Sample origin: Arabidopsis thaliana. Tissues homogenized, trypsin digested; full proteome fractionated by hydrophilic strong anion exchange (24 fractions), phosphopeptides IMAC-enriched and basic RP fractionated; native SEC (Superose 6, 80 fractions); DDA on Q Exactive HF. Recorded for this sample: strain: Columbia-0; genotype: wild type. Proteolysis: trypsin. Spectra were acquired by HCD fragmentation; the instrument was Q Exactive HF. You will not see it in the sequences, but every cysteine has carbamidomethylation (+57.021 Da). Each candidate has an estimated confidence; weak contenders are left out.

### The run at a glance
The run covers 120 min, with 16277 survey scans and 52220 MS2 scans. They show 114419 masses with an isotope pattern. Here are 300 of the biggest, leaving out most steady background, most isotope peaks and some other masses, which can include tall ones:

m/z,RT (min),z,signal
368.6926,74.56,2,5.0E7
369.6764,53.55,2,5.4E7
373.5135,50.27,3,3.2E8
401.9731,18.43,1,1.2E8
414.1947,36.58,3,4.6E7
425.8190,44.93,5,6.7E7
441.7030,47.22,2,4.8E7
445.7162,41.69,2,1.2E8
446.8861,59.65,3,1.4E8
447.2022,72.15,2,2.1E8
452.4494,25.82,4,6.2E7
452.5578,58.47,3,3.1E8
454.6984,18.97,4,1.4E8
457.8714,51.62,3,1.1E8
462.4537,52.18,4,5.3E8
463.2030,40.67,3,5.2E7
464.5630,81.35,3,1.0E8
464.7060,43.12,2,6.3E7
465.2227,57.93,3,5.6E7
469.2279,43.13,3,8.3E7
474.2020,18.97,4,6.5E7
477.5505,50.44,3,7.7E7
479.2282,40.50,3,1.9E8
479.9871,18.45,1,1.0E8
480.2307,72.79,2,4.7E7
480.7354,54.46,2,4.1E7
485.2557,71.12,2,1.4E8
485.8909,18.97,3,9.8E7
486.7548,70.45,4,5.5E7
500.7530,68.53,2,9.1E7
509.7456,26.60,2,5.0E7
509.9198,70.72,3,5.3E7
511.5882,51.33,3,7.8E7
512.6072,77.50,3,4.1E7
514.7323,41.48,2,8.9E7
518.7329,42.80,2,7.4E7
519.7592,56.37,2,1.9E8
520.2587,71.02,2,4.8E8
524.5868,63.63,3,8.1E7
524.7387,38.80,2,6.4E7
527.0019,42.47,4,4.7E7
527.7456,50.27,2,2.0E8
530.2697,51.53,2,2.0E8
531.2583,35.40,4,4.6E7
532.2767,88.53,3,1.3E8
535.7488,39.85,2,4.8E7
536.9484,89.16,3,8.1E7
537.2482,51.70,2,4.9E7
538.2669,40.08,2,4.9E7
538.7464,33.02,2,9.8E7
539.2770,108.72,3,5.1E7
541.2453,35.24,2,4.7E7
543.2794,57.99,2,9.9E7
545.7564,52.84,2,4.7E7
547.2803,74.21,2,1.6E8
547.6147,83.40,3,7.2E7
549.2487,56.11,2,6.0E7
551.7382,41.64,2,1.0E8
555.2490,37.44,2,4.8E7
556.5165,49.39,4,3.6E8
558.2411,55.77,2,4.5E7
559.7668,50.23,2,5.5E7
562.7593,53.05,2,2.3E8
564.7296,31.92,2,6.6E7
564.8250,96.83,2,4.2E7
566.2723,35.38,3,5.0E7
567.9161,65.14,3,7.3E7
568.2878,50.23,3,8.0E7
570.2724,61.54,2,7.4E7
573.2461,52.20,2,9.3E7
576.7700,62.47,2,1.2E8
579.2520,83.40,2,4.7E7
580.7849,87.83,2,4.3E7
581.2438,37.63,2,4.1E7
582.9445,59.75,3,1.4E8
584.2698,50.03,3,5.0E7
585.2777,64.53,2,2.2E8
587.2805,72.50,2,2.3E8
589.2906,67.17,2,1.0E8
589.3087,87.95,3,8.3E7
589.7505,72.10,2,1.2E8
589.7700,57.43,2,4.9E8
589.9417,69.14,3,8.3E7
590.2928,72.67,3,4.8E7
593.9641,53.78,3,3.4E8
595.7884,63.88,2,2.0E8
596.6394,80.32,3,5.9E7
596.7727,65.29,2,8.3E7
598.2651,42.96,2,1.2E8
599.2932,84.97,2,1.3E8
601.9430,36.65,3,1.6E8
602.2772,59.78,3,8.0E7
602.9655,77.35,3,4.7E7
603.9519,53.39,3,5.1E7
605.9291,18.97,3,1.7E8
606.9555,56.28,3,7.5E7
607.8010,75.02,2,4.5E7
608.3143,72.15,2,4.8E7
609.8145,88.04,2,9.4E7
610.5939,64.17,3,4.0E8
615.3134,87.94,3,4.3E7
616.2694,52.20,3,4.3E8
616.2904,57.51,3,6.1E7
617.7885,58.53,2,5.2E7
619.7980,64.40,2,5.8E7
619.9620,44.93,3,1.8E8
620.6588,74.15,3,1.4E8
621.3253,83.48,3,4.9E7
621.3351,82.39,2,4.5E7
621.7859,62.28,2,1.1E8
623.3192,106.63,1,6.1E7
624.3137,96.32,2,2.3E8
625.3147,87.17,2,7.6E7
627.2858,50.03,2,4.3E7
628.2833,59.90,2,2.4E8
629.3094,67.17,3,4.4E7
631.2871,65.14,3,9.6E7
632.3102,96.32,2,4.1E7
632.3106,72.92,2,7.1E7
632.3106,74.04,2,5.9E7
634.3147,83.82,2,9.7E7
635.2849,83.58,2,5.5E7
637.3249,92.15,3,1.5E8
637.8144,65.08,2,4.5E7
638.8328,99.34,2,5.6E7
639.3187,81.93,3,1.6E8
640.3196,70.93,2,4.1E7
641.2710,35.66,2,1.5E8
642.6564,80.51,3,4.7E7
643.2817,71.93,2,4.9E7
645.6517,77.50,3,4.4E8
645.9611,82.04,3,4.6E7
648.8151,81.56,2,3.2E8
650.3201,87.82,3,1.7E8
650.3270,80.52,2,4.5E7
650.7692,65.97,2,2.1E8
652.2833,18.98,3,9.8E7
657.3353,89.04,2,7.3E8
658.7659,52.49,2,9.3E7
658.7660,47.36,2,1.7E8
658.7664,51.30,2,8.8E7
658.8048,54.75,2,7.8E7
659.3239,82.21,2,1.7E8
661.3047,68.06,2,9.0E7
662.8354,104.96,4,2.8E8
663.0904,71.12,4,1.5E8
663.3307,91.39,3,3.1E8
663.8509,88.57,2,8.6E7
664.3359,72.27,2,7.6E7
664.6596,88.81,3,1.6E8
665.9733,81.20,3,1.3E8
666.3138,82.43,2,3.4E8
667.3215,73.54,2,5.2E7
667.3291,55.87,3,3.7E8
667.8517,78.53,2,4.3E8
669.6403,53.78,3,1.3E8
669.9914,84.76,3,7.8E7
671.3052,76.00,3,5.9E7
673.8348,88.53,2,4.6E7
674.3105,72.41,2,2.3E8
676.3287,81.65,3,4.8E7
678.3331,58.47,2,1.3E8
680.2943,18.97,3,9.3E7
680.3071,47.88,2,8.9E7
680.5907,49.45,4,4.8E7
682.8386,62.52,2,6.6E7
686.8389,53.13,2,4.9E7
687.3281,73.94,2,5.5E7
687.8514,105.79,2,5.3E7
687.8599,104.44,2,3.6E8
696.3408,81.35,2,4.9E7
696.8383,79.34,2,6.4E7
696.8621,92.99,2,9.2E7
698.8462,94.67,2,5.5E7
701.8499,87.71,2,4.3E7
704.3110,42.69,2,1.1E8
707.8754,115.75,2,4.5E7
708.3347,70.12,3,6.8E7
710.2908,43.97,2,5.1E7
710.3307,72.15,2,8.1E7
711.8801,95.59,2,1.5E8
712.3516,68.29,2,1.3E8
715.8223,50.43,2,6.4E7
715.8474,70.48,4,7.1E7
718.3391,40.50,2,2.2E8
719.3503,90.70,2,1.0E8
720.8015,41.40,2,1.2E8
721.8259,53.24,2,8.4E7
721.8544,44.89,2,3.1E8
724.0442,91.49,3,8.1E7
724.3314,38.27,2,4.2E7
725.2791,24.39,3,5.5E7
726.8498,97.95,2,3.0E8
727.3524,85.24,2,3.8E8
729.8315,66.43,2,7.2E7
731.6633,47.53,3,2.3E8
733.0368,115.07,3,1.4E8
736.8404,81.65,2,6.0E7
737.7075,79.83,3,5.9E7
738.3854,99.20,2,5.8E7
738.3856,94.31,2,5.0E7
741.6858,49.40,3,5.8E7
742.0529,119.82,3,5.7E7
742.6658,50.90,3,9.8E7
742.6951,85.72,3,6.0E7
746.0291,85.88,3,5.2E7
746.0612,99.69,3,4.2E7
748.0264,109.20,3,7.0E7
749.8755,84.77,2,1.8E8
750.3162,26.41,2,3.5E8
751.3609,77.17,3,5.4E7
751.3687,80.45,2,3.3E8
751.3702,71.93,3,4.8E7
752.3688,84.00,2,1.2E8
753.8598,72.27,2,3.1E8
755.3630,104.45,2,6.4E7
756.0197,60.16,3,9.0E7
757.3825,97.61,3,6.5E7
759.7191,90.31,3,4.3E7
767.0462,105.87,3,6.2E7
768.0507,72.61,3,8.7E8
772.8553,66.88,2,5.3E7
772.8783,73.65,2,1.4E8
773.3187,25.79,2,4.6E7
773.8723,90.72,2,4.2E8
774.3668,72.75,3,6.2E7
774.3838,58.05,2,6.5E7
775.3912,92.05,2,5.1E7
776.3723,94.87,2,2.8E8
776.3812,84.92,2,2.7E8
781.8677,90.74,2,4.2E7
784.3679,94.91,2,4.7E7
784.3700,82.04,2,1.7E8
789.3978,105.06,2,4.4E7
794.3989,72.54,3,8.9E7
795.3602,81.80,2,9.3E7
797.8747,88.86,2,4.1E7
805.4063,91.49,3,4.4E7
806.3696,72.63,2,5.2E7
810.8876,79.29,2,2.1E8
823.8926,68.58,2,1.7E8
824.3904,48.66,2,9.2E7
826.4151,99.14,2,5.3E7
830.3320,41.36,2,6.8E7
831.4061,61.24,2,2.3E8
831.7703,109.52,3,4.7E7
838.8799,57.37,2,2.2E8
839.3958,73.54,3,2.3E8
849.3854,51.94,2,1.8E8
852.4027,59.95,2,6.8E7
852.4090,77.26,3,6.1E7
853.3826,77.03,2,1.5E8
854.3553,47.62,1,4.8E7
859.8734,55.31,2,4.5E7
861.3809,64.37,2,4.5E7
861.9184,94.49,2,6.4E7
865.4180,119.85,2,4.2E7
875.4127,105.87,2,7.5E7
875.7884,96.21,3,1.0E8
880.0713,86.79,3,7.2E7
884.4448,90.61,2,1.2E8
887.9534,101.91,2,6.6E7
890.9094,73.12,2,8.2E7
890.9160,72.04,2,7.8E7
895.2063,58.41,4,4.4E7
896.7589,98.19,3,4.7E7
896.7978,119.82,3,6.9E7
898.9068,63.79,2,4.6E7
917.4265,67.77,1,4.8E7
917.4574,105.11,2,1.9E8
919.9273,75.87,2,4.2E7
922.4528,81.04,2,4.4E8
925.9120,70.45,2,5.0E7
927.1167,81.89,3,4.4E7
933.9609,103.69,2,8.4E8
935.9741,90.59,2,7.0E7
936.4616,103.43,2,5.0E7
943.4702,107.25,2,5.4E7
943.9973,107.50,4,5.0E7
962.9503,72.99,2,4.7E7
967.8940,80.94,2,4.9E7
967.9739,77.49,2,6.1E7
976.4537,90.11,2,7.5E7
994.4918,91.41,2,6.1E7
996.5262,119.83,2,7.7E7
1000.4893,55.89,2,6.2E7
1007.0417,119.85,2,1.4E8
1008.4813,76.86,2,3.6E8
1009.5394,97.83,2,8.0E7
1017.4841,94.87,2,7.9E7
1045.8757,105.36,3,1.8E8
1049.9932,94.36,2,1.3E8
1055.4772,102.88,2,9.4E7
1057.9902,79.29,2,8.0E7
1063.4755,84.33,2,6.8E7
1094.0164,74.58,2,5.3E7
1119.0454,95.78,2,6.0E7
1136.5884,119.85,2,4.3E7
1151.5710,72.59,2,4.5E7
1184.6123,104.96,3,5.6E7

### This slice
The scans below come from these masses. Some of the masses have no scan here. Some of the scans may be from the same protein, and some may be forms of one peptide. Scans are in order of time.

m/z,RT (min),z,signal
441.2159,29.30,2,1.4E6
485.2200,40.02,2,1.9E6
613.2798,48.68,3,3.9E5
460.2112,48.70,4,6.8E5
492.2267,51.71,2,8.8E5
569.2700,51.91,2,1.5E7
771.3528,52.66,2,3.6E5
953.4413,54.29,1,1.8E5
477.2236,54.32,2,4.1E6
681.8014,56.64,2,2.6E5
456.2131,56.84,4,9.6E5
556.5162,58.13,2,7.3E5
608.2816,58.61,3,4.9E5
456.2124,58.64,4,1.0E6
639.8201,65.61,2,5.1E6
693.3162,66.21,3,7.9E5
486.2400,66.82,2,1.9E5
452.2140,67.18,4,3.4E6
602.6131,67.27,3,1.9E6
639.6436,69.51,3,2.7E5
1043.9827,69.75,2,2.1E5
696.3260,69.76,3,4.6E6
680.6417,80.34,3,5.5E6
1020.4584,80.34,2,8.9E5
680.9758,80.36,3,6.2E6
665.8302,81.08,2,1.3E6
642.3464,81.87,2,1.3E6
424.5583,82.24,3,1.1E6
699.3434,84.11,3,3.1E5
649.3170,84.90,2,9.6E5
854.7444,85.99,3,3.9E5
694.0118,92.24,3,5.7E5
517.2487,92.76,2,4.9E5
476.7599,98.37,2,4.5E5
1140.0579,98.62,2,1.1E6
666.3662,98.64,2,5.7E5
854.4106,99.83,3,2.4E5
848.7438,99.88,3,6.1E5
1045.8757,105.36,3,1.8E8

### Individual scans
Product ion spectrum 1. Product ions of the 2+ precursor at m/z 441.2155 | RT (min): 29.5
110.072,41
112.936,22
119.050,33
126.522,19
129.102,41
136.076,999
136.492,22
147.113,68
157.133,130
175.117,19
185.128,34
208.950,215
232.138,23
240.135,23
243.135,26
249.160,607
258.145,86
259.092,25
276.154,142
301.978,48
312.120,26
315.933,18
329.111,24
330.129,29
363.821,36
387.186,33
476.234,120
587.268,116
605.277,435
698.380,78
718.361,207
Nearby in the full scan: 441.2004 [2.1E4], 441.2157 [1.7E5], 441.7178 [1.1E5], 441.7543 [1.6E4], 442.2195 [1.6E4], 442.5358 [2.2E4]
Peptide matches: {"YLEAEEK": "99%"}
Ion assignments: 136.076 Imm-Y | 249.160 a(2) | 605.277 y(5) | 718.361 y(6) | 276.154 y(2) | 476.234 y(4) | 587.268 y(5)-H2O | 258.145 y(2)-H2O | 147.113 y(1) | 129.102 y(1)-H2O | 387.186 y(3)-H2O | 330.129 int(EAE) | 243.135 int(LE) | 312.120 int(EAE-H2O) | 259.092 int(EE)

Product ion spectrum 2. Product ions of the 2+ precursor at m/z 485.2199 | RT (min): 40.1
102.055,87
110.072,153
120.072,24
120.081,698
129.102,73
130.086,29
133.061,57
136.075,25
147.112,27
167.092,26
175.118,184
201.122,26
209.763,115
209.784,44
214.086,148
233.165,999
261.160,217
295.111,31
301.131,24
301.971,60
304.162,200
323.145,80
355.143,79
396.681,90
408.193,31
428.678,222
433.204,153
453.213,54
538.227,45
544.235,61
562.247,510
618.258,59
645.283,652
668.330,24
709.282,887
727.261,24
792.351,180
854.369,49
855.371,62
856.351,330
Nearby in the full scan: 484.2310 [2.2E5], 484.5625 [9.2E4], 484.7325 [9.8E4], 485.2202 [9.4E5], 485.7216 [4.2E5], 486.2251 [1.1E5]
Peptide matches: {"LFM[Oxidation]EEER": "99%"}
Ion assignments: 233.165 a(2) | 709.282 y(5) | 120.081 Imm-F | 645.283 y(5)-CH4SO | 562.247 y(4) | 856.351 y(6) | 428.678 y(6)²⁺ | 261.160 b(2) | 304.162 y(2) | 175.118 y(1) | 792.351 y(6)-CH4SO | 433.204 y(3) | 396.681 y(6)-CH4SO²⁺ | 102.055 Imm-E | 323.145 y(5)-CH4SO²⁺ | 355.143 y(5)²⁺ | 544.235 y(4)-H2O | 295.111 int(FM[Oxidation]) | 408.193 b(3)

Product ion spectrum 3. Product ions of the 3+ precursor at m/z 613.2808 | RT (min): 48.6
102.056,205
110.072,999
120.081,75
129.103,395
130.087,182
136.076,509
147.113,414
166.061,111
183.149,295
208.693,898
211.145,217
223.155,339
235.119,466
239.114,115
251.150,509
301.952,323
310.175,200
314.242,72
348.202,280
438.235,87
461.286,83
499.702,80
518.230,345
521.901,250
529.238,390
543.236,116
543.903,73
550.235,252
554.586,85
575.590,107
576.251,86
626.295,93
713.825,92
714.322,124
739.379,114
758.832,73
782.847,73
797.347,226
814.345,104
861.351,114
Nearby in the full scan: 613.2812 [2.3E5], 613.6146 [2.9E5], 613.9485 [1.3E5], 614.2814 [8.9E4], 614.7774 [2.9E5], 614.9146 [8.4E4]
Peptide matches: {"LPHLYDTHM[Oxidation]M[Oxidation]EQYK": "99%"}
Ion assignments: 110.072 Imm-H | 251.150 int(HL) | 136.076 Imm-Y | 235.119 int(PH) | 147.113 y(1) | 129.103 y(1)-H2O | 529.238 int(HLYD) | 518.230 y(8)-CH4SO²⁺ | 223.155 int(HL-CO) | 183.149 a(2) | 348.202 b(3) | 550.235 y(8)²⁺ | 797.347 y(6)-CH4SO | 211.145 b(2) | 102.056 Imm-E | 310.175 y(2) | 130.087 y(1)-NH3 | 714.322 y(5) | 543.236 y(12)³⁺ | 239.114 int(TH) | 861.351 y(6) | 739.379 b(6) | 814.345 y(12)²⁺ | 626.295 int(PHLYD) | 438.235 y(3) | 461.286 b(4) | 499.702 y(7)²⁺

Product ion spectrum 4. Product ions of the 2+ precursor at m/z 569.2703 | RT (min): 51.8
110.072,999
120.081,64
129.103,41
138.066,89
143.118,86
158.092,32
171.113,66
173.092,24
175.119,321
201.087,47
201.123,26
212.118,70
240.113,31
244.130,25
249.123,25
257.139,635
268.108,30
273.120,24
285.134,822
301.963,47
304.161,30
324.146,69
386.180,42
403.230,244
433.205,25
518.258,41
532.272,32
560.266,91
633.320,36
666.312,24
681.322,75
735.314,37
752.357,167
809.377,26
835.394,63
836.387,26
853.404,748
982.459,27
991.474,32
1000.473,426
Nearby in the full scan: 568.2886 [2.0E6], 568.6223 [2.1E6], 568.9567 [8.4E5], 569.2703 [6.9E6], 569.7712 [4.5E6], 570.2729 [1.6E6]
Peptide matches: {"HFTAYDLDR": "99%"}
Ion assignments: 110.072 Imm-H | 285.134 b(2) | 853.404 y(7) | 257.139 a(2) | 1000.473 y(8) | 175.119 y(1) | 403.230 y(3) | 752.357 y(6) | 560.266 precursor-H2O²⁺ | 681.322 y(5) | 120.081 Imm-F | 835.394 y(7)-H2O | 386.180 b(3) | 518.258 y(4) | 735.314 b(6) | 158.092 y(1)-NH3 | 982.459 y(8)-H2O | 249.123 int(FT) | 273.120 y(2)-NH3 | 173.092 int(TA)

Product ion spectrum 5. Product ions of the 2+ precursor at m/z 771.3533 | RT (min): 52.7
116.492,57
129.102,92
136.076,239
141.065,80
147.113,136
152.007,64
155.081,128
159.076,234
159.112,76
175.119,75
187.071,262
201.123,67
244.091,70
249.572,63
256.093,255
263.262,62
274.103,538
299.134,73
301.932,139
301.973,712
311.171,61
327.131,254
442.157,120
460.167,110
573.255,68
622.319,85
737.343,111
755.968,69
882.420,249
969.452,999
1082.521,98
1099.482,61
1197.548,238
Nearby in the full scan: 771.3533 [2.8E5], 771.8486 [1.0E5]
Peptide matches: {"GESADISYESNEIK": "99%"}
Ion assignments: 969.452 y(8) | 274.103 b(3) | 187.071 b(2) | 256.093 b(3)-H2O | 327.131 b(4)-H2O | 882.420 y(7) | 136.076 Imm-Y | 159.076 a(2) | 147.113 y(1) | 442.157 b(5)-H2O | 460.167 b(5) | 129.102 y(1)-H2O | 244.091 int(NE) | 573.255 b(6) | 201.123 int(IS)

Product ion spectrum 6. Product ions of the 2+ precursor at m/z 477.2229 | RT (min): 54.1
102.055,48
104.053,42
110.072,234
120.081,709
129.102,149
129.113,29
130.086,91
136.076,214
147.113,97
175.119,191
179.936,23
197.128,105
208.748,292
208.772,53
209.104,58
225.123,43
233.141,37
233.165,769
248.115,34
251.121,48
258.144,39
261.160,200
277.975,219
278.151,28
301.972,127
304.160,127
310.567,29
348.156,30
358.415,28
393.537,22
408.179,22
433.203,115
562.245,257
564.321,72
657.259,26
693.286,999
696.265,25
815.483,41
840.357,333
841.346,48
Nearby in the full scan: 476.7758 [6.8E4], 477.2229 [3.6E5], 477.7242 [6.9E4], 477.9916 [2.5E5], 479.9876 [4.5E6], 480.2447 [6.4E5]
Compared with scan 2, the neutral mass is about 15.99 Da lighter. Shared peaks include scan 2's b(2), y(1), y(2), y(3) and y(4). Shifted by that mass: that scan's y(5) to 693.286, y(6) to 840.357.
Peptide matches: {"LFMEEER": "99%"}
Ion assignments: 693.286 y(5) | 233.165 a(2) | 120.081 Imm-F | 840.357 y(6) | 562.245 y(4) | 261.160 b(2) | 175.119 y(1) | 304.160 y(2) | 433.203 y(3) | 102.055 Imm-E | 104.053 Imm-M | 129.113 Imm-R

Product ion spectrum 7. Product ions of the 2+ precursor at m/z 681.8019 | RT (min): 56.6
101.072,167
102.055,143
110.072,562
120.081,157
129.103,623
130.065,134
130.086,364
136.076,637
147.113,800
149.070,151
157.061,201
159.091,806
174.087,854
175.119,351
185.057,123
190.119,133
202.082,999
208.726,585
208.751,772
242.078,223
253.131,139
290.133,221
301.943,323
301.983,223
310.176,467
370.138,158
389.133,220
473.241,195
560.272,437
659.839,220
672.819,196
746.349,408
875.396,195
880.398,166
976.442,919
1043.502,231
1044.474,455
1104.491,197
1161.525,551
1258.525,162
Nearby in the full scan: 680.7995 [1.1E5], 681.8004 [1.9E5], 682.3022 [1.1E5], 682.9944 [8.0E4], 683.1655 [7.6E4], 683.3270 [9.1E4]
Peptide matches: {"NSGQTEWSYYK": "99%"}
Ion assignments: 202.082 b(2) | 976.442 y(7) | 174.087 a(2) | 159.091 Imm-W | 147.113 y(1) | 136.076 Imm-Y | 129.103 y(1)-H2O | 1161.525 y(9) | 310.176 y(2) | 560.272 y(4) | 746.349 y(5) | 130.086 y(1)-NH3 | 242.078 b(3)-NH3 | 1104.491 y(8) | 473.241 y(3) | 875.396 y(6) | 101.072 Imm-Q | 370.138 b(4)-NH3 | 102.055 Imm-E | 185.057 b(2)-NH3

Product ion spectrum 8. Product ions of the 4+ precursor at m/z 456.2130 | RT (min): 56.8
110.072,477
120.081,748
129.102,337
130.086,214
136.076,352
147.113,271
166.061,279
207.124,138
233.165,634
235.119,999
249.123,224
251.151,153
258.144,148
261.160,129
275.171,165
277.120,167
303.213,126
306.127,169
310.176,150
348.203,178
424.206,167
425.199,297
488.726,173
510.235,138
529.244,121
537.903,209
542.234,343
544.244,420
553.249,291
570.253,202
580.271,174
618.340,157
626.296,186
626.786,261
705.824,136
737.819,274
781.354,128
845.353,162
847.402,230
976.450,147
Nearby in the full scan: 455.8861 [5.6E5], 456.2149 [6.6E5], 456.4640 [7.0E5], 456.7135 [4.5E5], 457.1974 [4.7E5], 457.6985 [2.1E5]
Against scan 3, the neutral mass is about 16.00 Da lighter. Recurring here: scan 3's b(3), y(1) and y(2). Shifted by that mass, divided by the ion's charge: scan 3's y(6) to 845.353, y(8)²⁺ to 542.234, y(12)³⁺ to 537.903.
Peptide matches: {"LPHLYDTHMM[Oxidation]EQYK": "60%", "LPHLYDTHM[Oxidation]MEQYK": "35%"}
The site of the modification is ambiguous.
Ion assignments (first sequence): 110.072 Imm-H | 136.076 Imm-Y | 542.234 y(8)²⁺ | 129.102 y(1)-H2O | 737.819 y(11)²⁺ | 147.113 y(1) | 130.086 y(1)-NH3 | 537.903 y(12)³⁺ | 570.253 y(13)³⁺ | 626.296 int(PHLYD) | 348.203 b(3) | 845.353 y(6) | 310.176 y(2) | 510.235 y(8)-CH4SO²⁺ | 705.824 y(11)-CH4SO²⁺ | 781.354 y(6)-CH4SO | 529.244 int(HLYD)

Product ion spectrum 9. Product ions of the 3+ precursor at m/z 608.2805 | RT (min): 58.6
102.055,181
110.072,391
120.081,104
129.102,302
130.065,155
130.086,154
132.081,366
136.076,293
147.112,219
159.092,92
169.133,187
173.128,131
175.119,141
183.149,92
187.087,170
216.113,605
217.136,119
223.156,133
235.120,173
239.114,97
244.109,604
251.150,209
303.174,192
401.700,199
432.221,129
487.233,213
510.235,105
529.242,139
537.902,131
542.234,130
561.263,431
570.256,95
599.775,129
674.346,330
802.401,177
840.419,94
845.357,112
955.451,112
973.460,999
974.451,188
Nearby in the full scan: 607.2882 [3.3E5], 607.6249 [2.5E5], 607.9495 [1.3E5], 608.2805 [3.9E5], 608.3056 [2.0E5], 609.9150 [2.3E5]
Peptide matches: {"LPHLYDTHMM[Oxidation]EQYK at M+1": "35%", "LPHLYDTHM[Oxidation]MEQYK at M+1": "30%"}
The site of the modification is ambiguous.
Ion assignments (first sequence): 110.072 Imm-H | 129.102 y(1)-H2O | 136.076 Imm-Y | 147.112 y(1) | 102.055 Imm-E | 130.086 y(1)-NH3 | 537.902 y(12)³⁺ | 542.234 y(8)²⁺ | 845.357 y(6) | 510.235 y(8)-CH4SO²⁺ | 570.256 y(13)³⁺ | 840.419 b(7) | 183.149 a(2)

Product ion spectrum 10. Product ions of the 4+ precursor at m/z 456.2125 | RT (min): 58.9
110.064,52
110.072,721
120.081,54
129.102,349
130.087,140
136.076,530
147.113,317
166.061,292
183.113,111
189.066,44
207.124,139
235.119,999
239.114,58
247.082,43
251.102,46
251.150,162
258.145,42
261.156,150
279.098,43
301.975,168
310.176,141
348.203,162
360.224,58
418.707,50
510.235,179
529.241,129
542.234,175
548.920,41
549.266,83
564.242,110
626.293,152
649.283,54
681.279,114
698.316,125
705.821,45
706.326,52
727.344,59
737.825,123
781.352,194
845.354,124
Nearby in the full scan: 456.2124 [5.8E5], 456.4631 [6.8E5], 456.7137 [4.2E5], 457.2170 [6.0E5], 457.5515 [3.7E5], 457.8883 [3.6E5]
Against scan 3, the neutral mass is about 16.00 Da lighter. Shared peaks include that scan's b(3), y(1) and y(2). Moved by the same mass, divided by the ion's charge: that scan's y(5) to 698.316, y(6) to 845.354, y(8)²⁺ to 542.234.
Peptide matches: {"LPHLYDTHM[Oxidation]MEQYK": "90%", "LPHLYDTHMM[Oxidation]EQYK": "5%"}
The site of the modification is ambiguous.
Ion assignments (first sequence): 235.119 int(PH) | 110.072 Imm-H | 136.076 Imm-Y | 129.102 y(1)-H2O | 147.113 y(1) | 781.352 y(6)-CH4SO | 510.235 y(8)-CH4SO²⁺ | 542.234 y(8)²⁺ | 251.150 int(HL) | 348.203 b(3) | 626.293 int(PHLYD) | 310.176 y(2) | 130.087 y(1)-NH3 | 207.124 int(PH-CO) | 529.241 int(HLYD) | 698.316 y(5) | 845.354 y(6) | 737.825 y(11)²⁺ | 681.279 y(10)²⁺ | 549.266 y(4)-H2O | 727.344 int(PHLYDT) | 239.114 int(TH) | 649.283 y(10)-CH4SO²⁺ | 706.326 y(11)-CH4SO²⁺ 13C | 251.102 int(YD-CO) | 705.821 y(11)-CH4SO²⁺ | 279.098 int(YD)

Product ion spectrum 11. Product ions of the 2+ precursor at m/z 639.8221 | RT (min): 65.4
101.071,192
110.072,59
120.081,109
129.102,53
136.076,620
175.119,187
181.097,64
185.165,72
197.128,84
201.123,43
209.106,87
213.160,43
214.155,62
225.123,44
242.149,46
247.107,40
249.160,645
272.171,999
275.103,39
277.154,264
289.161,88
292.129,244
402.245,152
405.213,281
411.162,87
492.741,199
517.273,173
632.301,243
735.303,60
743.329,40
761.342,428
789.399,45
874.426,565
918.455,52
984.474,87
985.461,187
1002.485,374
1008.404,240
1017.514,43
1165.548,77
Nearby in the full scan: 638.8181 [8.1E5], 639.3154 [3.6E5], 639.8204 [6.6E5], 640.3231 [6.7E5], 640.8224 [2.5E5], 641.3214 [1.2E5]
Peptide matches: {"IYQLEDDLNR": "99%"}
Ion assignments: 249.160 a(2) | 136.076 Imm-Y | 874.426 y(7) | 761.342 y(6) | 1002.485 y(8) | 405.213 b(3) | 277.154 b(2) | 292.129 int(YQ) | 632.301 y(5) | 492.741 y(8)-H2O²⁺ | 101.071 Imm-Q | 175.119 y(1) | 985.461 y(8)-NH3 | 517.273 y(4) | 402.245 y(3) | 289.161 y(2) | 984.474 y(8)-H2O | 1165.548 y(9) | 214.155 int(QL-CO) | 242.149 int(QL) | 743.329 y(6)-H2O

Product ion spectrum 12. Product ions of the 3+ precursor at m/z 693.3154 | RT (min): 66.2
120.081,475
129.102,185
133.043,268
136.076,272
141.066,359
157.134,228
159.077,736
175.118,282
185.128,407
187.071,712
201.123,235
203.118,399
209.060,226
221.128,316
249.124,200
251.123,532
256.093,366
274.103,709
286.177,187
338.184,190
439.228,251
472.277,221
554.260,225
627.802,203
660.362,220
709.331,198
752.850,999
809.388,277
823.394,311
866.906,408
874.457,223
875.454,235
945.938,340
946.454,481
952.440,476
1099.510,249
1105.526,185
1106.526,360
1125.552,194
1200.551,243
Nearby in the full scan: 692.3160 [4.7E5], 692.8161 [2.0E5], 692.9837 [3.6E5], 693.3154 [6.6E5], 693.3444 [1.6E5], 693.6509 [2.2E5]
Peptide matches: {"GESADISYESNEIKDYTR at M+1": "99%"}
Ion assignments: 752.850 y(12)²⁺ | 159.077 a(2) | 187.071 b(2) | 274.103 b(3) | 866.906 y(14)²⁺ | 256.093 b(3)-H2O | 945.938 y(16)²⁺ | 175.118 y(1) | 809.388 y(13)²⁺ | 136.076 Imm-Y | 439.228 y(3) | 201.123 int(IS) | 554.260 y(4) | 627.802 y(10)²⁺ | 709.331 y(11)²⁺ | 1125.552 y(9)

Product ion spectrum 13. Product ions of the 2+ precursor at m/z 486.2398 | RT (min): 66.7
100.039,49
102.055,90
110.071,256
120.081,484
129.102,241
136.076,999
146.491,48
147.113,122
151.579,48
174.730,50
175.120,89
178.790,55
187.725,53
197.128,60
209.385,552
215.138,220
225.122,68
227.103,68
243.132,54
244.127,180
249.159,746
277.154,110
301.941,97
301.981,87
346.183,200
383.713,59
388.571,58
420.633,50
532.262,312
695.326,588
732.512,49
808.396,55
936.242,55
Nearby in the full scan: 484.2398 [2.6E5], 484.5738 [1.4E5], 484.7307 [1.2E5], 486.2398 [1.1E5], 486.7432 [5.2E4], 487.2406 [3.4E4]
Peptide matches: {"YLYWGNR": "99%"}
Ion assignments: 136.076 Imm-Y | 249.159 a(2) | 695.326 y(5) | 532.262 y(4) | 346.183 y(3) | 277.154 b(2) | 175.120 y(1)

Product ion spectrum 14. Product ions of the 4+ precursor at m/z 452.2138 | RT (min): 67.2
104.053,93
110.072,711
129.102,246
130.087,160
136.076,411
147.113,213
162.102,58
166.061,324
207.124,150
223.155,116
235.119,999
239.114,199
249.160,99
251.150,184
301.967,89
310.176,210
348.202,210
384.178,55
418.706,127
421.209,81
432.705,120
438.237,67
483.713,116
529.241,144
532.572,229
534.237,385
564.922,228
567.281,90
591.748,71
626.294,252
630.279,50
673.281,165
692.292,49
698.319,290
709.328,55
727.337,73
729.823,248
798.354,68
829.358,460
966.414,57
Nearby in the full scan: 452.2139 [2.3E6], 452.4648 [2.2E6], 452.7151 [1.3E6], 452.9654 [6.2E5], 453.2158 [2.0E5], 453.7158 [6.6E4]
Compared with scan 10, this peptide measures about 15.99 Da lighter. Shared peaks include that scan's b(3), y(1), y(2) and y(5). Shifted by that mass, divided by the ion's charge: that scan's y(6) to 829.358, y(8)²⁺ to 534.237, y(10)²⁺ to 673.281, y(11)²⁺ to 729.823.
Peptide matches: {"LPHLYDTHMMEQYK": "99%"}
Ion assignments: 235.119 int(PH) | 110.072 Imm-H | 829.358 y(6) | 136.076 Imm-Y | 534.237 y(8)²⁺ | 698.319 y(5) | 626.294 int(PHLYD) | 729.823 y(11)²⁺ | 129.102 y(1)-H2O | 532.572 y(12)³⁺ | 564.922 y(13)³⁺ | 147.113 y(1) | 310.176 y(2) | 348.202 b(3) | 239.114 int(TH) | 251.150 int(HL) | 673.281 y(10)²⁺ | 130.087 y(1)-NH3 | 207.124 int(PH-CO) | 529.241 int(HLYD) | 483.713 y(7)²⁺ | 223.155 int(HL-CO) | 104.053 Imm-M | 567.281 y(4) | 421.209 y(3)-NH3 | 727.337 int(PHLYDT) | 591.748 y(9)²⁺ | 798.354 y(12)²⁺ | 438.237 y(3) | 966.414 y(7)

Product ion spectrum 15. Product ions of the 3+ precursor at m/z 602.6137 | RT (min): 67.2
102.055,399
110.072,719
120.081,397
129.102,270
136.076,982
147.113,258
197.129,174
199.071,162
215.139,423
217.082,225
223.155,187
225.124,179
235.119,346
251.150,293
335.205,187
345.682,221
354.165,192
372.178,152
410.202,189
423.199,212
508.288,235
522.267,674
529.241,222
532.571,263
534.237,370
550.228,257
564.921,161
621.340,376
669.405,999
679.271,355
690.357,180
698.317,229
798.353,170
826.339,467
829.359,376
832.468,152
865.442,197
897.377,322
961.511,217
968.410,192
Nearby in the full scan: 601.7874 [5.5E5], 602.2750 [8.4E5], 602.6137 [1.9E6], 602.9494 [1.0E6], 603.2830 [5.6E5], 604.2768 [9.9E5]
Peptide matches: {"HDVAVVSEAAFENCEK at M+1": "90%"}
Ion assignments: 110.072 Imm-H | 522.267 b(5) | 826.339 y(6) | 102.055 Imm-E | 120.081 Imm-F | 621.340 b(6) | 679.271 y(5) | 897.377 y(7) | 129.102 y(1)-H2O | 147.113 y(1) | 550.228 y(4) | 345.682 b(7)-H2O²⁺ | 423.199 b(4) | 968.410 y(8) | 410.202 b(8)-H2O²⁺ | 690.357 b(7)-H2O

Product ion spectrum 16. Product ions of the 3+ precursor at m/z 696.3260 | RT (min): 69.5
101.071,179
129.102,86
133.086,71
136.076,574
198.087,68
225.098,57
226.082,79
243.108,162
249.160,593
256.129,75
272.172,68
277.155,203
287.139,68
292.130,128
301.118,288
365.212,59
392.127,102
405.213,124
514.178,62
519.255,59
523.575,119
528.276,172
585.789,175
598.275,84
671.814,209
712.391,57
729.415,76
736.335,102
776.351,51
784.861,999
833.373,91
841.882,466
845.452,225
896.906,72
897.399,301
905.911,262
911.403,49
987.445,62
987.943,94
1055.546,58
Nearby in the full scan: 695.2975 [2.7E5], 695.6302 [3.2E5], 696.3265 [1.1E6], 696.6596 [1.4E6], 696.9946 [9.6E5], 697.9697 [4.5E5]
Peptide matches: {"LYQNPEGDDYYPFGRPR": "99%"}
Ion assignments: 784.861 y(13)²⁺ | 249.160 a(2) | 136.076 Imm-Y | 841.882 y(14)²⁺ | 897.399 y(15)-NH3²⁺ | 905.911 y(15)²⁺ | 671.814 y(11)²⁺ | 277.155 b(2) | 101.071 Imm-Q | 585.789 y(9)²⁺ | 528.276 y(8)²⁺ | 243.108 int(QN) | 292.130 int(YQ) | 405.213 b(3) | 736.335 y(12)²⁺ | 987.943 y(16)²⁺ 13C | 833.373 y(14)-NH3²⁺ | 729.415 y(6) | 896.906 y(15)-H2O²⁺ | 272.172 y(2) | 514.178 int(PEGDD) | 987.445 y(16)²⁺ | 365.212 y(6)²⁺ | 519.255 b(4) | 1055.546 y(8) | 712.391 y(6)-NH3 | 776.351 y(13)-NH3²⁺

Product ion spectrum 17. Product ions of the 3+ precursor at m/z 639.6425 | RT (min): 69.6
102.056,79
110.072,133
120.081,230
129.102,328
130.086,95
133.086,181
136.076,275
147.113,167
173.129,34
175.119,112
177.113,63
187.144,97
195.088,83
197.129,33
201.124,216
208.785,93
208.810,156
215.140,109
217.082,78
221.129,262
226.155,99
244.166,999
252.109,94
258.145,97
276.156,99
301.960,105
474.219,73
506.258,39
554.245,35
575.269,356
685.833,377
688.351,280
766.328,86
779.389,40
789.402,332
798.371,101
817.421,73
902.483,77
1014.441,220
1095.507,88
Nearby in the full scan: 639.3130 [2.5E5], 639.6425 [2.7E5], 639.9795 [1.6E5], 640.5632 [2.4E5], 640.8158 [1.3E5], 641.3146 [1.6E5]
Peptide matches: {"TFKEYETDLTLTDDPK at M+1": "99%"}
Ion assignments: 244.166 y(2) | 575.269 y(5) | 789.402 y(7) | 129.102 y(1)-H2O | 688.351 y(6) | 136.076 Imm-Y | 221.129 a(2) | 120.081 Imm-F | 1014.441 b(8) | 147.113 y(1) | 215.140 int(LT) | 798.371 b(6) | 226.155 y(2)-H2O | 258.145 int(KE) | 187.144 int(LT-CO) | 130.086 y(1)-NH3 | 102.056 Imm-E | 217.082 int(TD) | 902.483 y(8) | 474.219 y(4) | 506.258 b(4) | 197.129 int(LT-H2O)

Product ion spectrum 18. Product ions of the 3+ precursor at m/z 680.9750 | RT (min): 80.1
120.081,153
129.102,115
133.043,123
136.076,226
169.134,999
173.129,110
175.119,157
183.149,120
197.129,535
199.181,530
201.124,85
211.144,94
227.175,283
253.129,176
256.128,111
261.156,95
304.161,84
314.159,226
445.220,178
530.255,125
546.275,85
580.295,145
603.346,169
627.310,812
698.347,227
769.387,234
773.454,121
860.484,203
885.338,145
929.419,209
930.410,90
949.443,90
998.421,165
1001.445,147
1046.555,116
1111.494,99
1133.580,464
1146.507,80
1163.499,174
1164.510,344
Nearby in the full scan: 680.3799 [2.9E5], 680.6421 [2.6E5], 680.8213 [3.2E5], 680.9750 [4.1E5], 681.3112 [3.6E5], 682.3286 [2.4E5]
Peptide matches: {"NYHCFYLLCAAPPEER at M+1": "99%"}
Ion assignments: 627.310 y(5) | 769.387 y(7) | 698.347 y(6) | 314.159 y(5)²⁺ | 136.076 Imm-Y | 929.419 y(8) | 998.421 b(7) | 175.119 y(1) | 120.081 Imm-F | 885.338 b(6) | 530.255 y(4) | 133.043 Imm-C(cam) | 1111.494 b(8) | 304.161 y(2)

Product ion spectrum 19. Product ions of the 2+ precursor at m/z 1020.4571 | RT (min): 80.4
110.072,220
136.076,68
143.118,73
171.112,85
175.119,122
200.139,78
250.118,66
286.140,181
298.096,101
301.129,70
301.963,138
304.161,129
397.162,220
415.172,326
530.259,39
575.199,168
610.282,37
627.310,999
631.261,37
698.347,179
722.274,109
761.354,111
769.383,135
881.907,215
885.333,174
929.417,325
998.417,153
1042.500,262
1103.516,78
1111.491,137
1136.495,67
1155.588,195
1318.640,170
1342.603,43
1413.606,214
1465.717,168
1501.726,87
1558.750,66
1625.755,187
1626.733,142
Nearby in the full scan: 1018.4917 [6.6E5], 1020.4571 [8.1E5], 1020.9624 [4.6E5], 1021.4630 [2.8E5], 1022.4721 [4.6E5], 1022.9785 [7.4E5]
Peptide matches: {"NYHCFYLLCAAPPEER": "99%"}
Ion assignments: 627.310 y(5) | 415.172 b(3) | 929.417 y(8) | 1042.500 y(9) | 110.072 Imm-H | 397.162 b(3)-H2O | 881.907 y(14)²⁺ | 1413.606 b(11) | 1155.588 y(10) | 1625.755 y(13) | 698.347 y(6) | 885.333 b(6) | 1318.640 y(11) | 1465.717 y(12) | 575.199 b(4) | 998.417 b(7) | 1111.491 b(8) | 769.383 y(7) | 304.161 y(2) | 175.119 y(1) | 722.274 b(5) | 298.096 int(HC) | 301.129 int(YH) | 136.076 Imm-Y | 250.118 a(2) | 530.259 y(4) | 610.282 y(5)-NH3

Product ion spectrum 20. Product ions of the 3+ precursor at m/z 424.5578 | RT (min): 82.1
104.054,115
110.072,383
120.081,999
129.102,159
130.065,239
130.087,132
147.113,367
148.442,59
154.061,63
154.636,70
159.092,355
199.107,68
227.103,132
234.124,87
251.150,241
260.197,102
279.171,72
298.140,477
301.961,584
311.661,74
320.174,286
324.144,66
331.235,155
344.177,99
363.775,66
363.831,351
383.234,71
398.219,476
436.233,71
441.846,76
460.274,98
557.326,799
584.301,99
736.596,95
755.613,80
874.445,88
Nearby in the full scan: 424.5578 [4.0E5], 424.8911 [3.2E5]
Peptide matches: {"FLHWMPEALK": "99%"}
Ion assignments: 120.081 Imm-F | 557.326 y(5) | 298.140 int(PEA) | 398.219 b(3) | 110.072 Imm-H | 147.113 y(1) | 159.092 Imm-W | 251.150 int(LH) | 129.102 y(1)-H2O | 331.235 y(3) | 130.087 y(1)-NH3 | 227.103 int(PE) | 104.054 Imm-M | 260.197 y(2) | 584.301 b(4) | 460.274 y(4) | 874.445 y(7) | 279.171 y(5)²⁺ | 199.107 int(PE-CO) | 324.144 int(HW)

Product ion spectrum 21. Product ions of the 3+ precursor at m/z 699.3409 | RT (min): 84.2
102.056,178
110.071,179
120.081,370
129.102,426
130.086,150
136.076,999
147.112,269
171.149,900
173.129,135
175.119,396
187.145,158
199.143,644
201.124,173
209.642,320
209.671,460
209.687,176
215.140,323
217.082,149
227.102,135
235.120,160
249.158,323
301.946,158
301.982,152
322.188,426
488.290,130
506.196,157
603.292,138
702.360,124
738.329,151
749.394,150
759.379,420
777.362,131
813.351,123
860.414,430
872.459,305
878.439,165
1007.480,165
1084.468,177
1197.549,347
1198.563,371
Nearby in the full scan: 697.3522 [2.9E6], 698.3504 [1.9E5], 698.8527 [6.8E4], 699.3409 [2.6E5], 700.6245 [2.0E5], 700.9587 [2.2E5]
Peptide matches: {"RAM[Oxidation]DIVGISEEEQDAIFR at M+1": "99%"}
Ion assignments: 322.188 y(2) | 759.379 b(7) | 175.119 y(1) | 120.081 Imm-F | 872.459 b(8) | 102.056 Imm-E | 1007.480 y(8) | 878.439 y(7) | 749.394 y(6) | 603.292 b(5) | 702.360 b(6)

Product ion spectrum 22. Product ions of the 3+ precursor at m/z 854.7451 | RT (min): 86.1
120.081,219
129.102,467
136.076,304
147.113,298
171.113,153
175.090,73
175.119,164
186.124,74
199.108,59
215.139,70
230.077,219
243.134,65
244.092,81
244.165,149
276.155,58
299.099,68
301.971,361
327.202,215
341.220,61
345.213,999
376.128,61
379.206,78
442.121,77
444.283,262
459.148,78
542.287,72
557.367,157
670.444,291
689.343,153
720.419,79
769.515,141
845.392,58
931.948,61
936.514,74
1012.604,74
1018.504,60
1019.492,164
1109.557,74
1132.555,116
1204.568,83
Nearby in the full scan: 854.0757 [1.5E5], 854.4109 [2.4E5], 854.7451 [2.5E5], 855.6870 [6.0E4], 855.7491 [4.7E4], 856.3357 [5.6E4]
Peptide matches: {"GGDNDDDGDM[Oxidation]IGKLENEVIIVPTK at M+2": "90%"}
Ion assignments: 345.213 y(3) | 129.102 y(1)-H2O | 147.113 y(1) | 670.444 y(6) | 444.283 y(4) | 230.077 b(3) | 327.202 y(3)-H2O | 557.367 y(5) | 171.113 int(IG) | 769.515 y(7) | 244.092 int(EN) | 720.419 y(13)²⁺ | 459.148 b(5) | 442.121 b(5)-NH3 | 936.514 y(17)²⁺ | 186.124 int(GK) | 1012.604 y(9) | 215.139 int(LE-CO) | 243.134 int(LE) | 199.108 int(PT)

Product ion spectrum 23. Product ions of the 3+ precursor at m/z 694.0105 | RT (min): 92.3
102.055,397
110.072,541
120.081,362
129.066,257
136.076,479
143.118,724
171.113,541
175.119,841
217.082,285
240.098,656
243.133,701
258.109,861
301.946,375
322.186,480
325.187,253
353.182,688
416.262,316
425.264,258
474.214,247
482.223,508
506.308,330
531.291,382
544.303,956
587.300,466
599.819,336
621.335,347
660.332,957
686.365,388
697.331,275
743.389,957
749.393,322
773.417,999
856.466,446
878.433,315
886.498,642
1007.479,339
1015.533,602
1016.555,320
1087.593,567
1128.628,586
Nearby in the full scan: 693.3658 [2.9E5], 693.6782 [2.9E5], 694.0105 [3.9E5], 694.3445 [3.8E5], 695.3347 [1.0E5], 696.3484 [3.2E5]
Peptide matches: {"RAMDIVGISEEEQDAIFR at M+1": "99%"}
Ion assignments: 743.389 b(7) | 175.119 y(1) | 322.186 y(2) | 587.300 b(5) | 856.466 b(8) | 102.055 Imm-E | 686.365 b(6) | 120.081 Imm-F | 621.335 y(5) | 1007.479 y(8) | 506.308 y(4) | 749.393 y(6) | 878.433 y(7) | 697.331 y(12)²⁺ | 474.214 b(4)

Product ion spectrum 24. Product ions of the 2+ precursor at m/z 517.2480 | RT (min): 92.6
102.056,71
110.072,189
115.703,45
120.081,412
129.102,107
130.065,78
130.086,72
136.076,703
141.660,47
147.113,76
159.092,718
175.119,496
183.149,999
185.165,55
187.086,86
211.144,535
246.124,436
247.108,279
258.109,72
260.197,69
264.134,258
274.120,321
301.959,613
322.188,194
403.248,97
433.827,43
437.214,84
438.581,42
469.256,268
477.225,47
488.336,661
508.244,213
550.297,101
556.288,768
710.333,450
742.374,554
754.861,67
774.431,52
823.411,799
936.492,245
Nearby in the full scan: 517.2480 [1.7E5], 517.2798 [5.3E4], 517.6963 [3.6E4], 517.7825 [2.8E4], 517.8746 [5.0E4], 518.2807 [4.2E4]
Peptide matches: {"QYWSFFR": "90%"}
Ion assignments: 556.288 y(4) | 159.092 Imm-W | 136.076 Imm-Y | 742.374 y(5) | 175.119 y(1) | 120.081 Imm-F | 274.120 b(2)-H2O | 469.256 y(3) | 264.134 a(2) | 508.244 precursor-H2O²⁺ | 322.188 y(2)

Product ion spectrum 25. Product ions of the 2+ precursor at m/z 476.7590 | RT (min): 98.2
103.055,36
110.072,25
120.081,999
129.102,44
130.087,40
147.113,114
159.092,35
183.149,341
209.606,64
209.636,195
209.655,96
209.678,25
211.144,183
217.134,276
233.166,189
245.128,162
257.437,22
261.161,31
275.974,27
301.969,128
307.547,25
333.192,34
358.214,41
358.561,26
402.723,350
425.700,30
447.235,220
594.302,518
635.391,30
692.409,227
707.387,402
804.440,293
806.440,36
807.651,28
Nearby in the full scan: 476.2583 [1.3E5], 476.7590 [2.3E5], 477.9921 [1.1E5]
Peptide matches: not identified
Part of the spectrum fits: FPLFGGWK (2+), giving 147.113 y(1) | 245.128 b(2) | 333.192 y(2) | 358.214 b(3) | 447.235 y(4) | 594.302 y(5) | 707.387 y(6) | 804.440 y(7)

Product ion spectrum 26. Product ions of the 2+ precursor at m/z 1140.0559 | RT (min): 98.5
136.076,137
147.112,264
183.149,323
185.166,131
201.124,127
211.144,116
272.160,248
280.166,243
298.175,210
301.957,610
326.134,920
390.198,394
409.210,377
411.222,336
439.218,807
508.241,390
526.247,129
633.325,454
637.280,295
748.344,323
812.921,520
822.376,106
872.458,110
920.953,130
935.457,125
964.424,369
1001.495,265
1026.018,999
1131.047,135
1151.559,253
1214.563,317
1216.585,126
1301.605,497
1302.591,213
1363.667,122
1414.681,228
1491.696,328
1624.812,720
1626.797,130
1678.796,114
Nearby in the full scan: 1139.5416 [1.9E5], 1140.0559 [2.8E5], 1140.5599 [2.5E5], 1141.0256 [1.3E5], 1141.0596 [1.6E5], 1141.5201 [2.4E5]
Peptide matches: {"[Acetyl]-ADPISEPLLSHLTDDSGVNEK": "99%"}
Ion assignments: 1026.018 y(19)²⁺ | 326.134 b(3) | 439.218 b(4) | 1624.812 y(15) | 812.921 y(15)²⁺ | 1301.605 y(12) | 633.325 y(6) | 390.198 y(3) | 508.241 b(5)-H2O | 964.424 y(9) | 411.222 a(4) | 183.149 int(PI-CO) | 748.344 y(7) | 1214.563 y(11) | 637.280 b(6)-H2O | 147.112 y(1) | 280.166 int(PIS-H2O) | 1414.681 y(13) | 298.175 int(PIS) | 1131.047 precursor-H2O²⁺ | 920.953 y(17)²⁺ | 526.247 b(5) | 201.124 int(IS) | 211.144 int(PI)

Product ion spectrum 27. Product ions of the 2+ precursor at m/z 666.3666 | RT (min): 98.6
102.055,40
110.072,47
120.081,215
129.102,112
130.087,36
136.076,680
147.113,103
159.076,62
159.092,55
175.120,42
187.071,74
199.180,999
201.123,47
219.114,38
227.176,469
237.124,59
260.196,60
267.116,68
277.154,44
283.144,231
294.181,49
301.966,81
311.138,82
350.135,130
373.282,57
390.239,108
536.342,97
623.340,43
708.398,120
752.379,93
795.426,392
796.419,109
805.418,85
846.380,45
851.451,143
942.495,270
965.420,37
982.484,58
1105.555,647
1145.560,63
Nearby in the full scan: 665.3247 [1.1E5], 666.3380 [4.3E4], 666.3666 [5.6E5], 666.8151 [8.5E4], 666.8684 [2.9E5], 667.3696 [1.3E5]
Peptide matches: {"LIYFSGDYLLK": "99%"}
Ion assignments: 199.180 a(2) | 136.076 Imm-Y | 1105.555 y(9) | 227.176 b(2) | 795.426 y(7) | 942.495 y(8) | 283.144 int(YF-CO) | 120.081 Imm-F | 708.398 y(6) | 129.102 y(1)-H2O | 390.239 b(3) | 147.113 y(1) | 536.342 y(4) | 311.138 int(YF) | 260.196 y(2) | 373.282 y(3) | 277.154 int(IY) | 130.087 y(1)-NH3

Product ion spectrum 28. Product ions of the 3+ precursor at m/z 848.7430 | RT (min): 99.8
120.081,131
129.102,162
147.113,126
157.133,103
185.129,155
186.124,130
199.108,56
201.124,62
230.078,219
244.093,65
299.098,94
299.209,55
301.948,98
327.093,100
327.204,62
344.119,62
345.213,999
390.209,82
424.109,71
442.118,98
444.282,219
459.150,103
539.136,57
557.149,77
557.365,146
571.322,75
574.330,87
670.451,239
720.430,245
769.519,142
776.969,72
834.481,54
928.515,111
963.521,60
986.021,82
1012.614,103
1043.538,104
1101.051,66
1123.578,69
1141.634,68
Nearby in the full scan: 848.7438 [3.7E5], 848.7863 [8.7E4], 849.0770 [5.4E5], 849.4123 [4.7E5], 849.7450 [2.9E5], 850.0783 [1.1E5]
Peptide matches: {"GGDNDDDGDMIGKLENEVIIVPTK": "99%"}
Ion assignments: 345.213 y(3) | 720.430 y(13)²⁺ | 670.451 y(6) | 230.078 b(3) | 444.282 y(4) | 129.102 y(1)-H2O | 557.365 y(5) | 769.519 y(7) | 186.124 int(GK) | 147.113 y(1) | 928.515 y(17)²⁺ | 1043.538 y(19)²⁺ | 1012.614 y(9) | 459.150 b(5) | 327.093 b(4)-NH3 | 442.118 b(5)-NH3 | 986.021 y(18)²⁺ | 557.149 b(6)-NH3 | 571.322 y(10)²⁺ | 776.969 y(14)²⁺ | 1141.634 y(10) | 1101.051 y(20)²⁺ | 244.093 int(EN) | 344.119 b(4) | 327.204 y(3)-H2O | 199.108 int(PT) | 299.209 int(IGK)

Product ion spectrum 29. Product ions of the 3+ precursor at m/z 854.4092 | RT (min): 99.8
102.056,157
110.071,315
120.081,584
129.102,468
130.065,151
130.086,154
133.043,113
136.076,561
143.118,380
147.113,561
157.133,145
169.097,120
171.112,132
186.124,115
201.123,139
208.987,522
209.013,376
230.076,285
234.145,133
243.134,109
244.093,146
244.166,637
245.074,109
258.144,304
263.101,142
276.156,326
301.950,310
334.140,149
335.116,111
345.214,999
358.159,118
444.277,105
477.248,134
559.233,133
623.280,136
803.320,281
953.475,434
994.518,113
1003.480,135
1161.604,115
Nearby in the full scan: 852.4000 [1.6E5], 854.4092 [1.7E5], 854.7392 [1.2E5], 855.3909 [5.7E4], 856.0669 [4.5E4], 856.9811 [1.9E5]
Peptide matches: {"GGDNDDDGDM[Oxidation]IGKLENEVIIVPTK at M+1": "50%", "GGDNDDDGDM[Oxidation]IGKLEN[Deamidated]EVIIVPTK": "10%"}
The extra dalton could be deamidation or an isotope peak.
Ion assignments (first sequence): 345.214 y(3) | 147.113 y(1) | 129.102 y(1)-H2O | 230.076 b(3) | 102.056 Imm-E | 130.086 y(1)-NH3 | 444.277 y(4)

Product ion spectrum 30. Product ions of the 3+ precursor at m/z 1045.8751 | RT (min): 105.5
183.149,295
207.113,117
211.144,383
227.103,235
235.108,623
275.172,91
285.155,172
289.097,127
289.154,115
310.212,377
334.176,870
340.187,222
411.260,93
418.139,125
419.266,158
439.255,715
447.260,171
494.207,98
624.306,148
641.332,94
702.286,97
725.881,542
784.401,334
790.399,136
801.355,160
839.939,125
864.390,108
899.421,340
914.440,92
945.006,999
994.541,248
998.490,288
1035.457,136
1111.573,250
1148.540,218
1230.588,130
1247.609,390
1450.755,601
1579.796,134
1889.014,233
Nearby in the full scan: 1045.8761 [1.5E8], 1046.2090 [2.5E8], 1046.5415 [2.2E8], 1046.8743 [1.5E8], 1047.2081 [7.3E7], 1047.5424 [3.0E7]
Peptide matches: {"YAVICQENGLVPIVEPEILVDGSHDIQK": "99%"}
Ion assignments: 945.006 y(17)²⁺ | 334.176 b(3) | 439.255 int(PIVE) | 235.108 b(2) | 1450.755 y(13) | 725.881 y(13)²⁺ | 1247.609 b(11) | 211.144 int(PI) | 310.212 int(LVP) | 899.421 y(8) | 784.401 y(7) | 183.149 int(PI-CO) | 998.490 y(9) | 1111.573 y(10) | 994.541 y(18)²⁺ | 227.103 int(EP) | 1889.014 y(17) | 340.187 int(PEI) | 1148.540 b(10) | 285.155 int(NGL) | 447.260 b(4) | 419.266 a(4) | 1035.457 b(9) | 790.399 y(14)²⁺ | 1579.796 y(14) | 1230.588 b(11)-NH3 | 289.097 int(CQ) | 839.939 y(15)²⁺ | 418.139 int(CQE) | 207.113 a(2) | 864.390 b(7) | 275.172 y(2)

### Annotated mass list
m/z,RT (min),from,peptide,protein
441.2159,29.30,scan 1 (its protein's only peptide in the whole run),YLEAEEK,hypothetical protein (A0A7G2F7Z0) (rests on one peptide)
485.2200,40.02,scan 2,LFM[Oxidation]EEER,Uncharacterized protein (A0A178V8C7)
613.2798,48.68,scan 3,LPHLYDTHM[Oxidation]M[Oxidation]EQYK,XI-K
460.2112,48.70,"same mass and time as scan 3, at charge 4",LPHLYDTHM[Oxidation]M[Oxidation]EQYK,XI-K
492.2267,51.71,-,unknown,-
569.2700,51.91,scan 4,HFTAYDLDR,BXL7
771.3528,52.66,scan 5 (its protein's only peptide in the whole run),GESADISYESNEIK,At1g54730 (rests on one peptide)
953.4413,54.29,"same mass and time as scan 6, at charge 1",LFMEEER,Uncharacterized protein (A0A178V8C7)
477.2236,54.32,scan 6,LFMEEER,Uncharacterized protein (A0A178V8C7)
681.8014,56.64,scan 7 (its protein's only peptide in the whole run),NSGQTEWSYYK,GRAM domain-containing protein (A0A178V2P9) (rests on one peptide)
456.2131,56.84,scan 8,LPHLYDTHMM[Oxidation]EQYK (site uncertain),XI-K
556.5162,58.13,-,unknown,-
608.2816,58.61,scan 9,LPHLYDTHMM[Oxidation]EQYK at M+1 (only a guess),"XI-K, if the peptide is right"
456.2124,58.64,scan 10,LPHLYDTHM[Oxidation]MEQYK (site uncertain),XI-K
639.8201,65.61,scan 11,IYQLEDDLNR,At4g24290
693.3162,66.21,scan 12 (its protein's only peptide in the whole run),GESADISYESNEIKDYTR at M+1,At1g54730 (rests on one peptide)
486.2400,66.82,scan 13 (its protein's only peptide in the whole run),YLYWGNR,non-specific serine/threonine protein kinase (A0A7G2EUD6) (rests on one peptide)
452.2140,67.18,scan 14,LPHLYDTHMMEQYK,XI-K
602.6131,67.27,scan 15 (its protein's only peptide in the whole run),HDVAVVSEAAFENCEK at M+1,BCB (rests on one peptide)
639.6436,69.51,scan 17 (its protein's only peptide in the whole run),TFKEYETDLTLTDDPK at M+1,non-specific serine/threonine protein kinase (A0A7G2EUD6) (rests on one peptide)
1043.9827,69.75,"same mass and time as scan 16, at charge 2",LYQNPEGDDYYPFGRPR,Uncharacterized protein (A0A178V8C7)
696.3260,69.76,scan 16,LYQNPEGDDYYPFGRPR,Uncharacterized protein (A0A178V8C7)
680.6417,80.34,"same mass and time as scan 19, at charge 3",NYHCFYLLCAAPPEER,XI-K
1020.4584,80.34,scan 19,NYHCFYLLCAAPPEER,XI-K
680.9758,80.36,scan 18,NYHCFYLLCAAPPEER at M+1,XI-K
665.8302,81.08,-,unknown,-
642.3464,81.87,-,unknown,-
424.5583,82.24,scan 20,FLHWMPEALK,OSCA1
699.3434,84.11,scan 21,RAM[Oxidation]DIVGISEEEQDAIFR at M+1,XI-K
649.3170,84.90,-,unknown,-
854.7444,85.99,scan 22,GGDNDDDGDM[Oxidation]IGKLENEVIIVPTK at M+2,OSCA1
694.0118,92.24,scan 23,RAMDIVGISEEEQDAIFR at M+1,XI-K
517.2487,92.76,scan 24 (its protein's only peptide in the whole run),QYWSFFR,SMT2 (or a close relative) (rests on one peptide)
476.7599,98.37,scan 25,unknown,-
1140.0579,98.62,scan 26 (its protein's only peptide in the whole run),[Acetyl]-ADPISEPLLSHLTDDSGVNEK,OCT6 (rests on one peptide)
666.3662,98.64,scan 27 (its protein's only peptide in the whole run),LIYFSGDYLLK,SULTR1;3 (rests on one peptide)
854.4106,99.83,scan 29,GGDNDDDGDM[Oxidation]IGKLENEVIIVPTK at M+1 (uncertain),"OSCA1, if the peptide is right"
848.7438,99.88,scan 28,GGDNDDDGDMIGKLENEVIIVPTK,OSCA1
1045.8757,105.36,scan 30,YAVICQENGLVPIVEPEILVDGSHDIQK,FBA8 (or a close relative)

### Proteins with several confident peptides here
- Scans 2, 6 and 16: 2 peptides of Uncharacterized protein (AXX17_At3g44550, A0A178V8C7). These scans cover residues 593-599 and 807-823 of its 2221 residues.
- Scans 3, 8, 10, 14, 18, 19, 21 and 23: 3 peptides of Myosin-17 (XI-K, F4K5J1). These scans cover residues 108-121, 253-268 and 304-321 of its 1531 residues. Scan 9 may belong here too.
- Scans 5 and 12: 2 peptides of Sugar transporter ERD6-like 5 (At1g54730, Q3ECP7). These scans cover residues 229-246 of its 470 residues.
- Scans 13 and 17: 2 peptides of non-specific serine/threonine protein kinase (AT9943_LOCUS13817, A0A7G2EUD6). These scans cover residues 667-673 and 965-980 of its 1000 residues.
- Scans 20, 22 and 28: 2 peptides of Hyperosmolality-gated Ca2+ permeable channel 1.1 (OSCA1, Q9XEA1). These scans cover residues 72-81 and 720-743 of its 772 residues. Scan 29 may belong here too.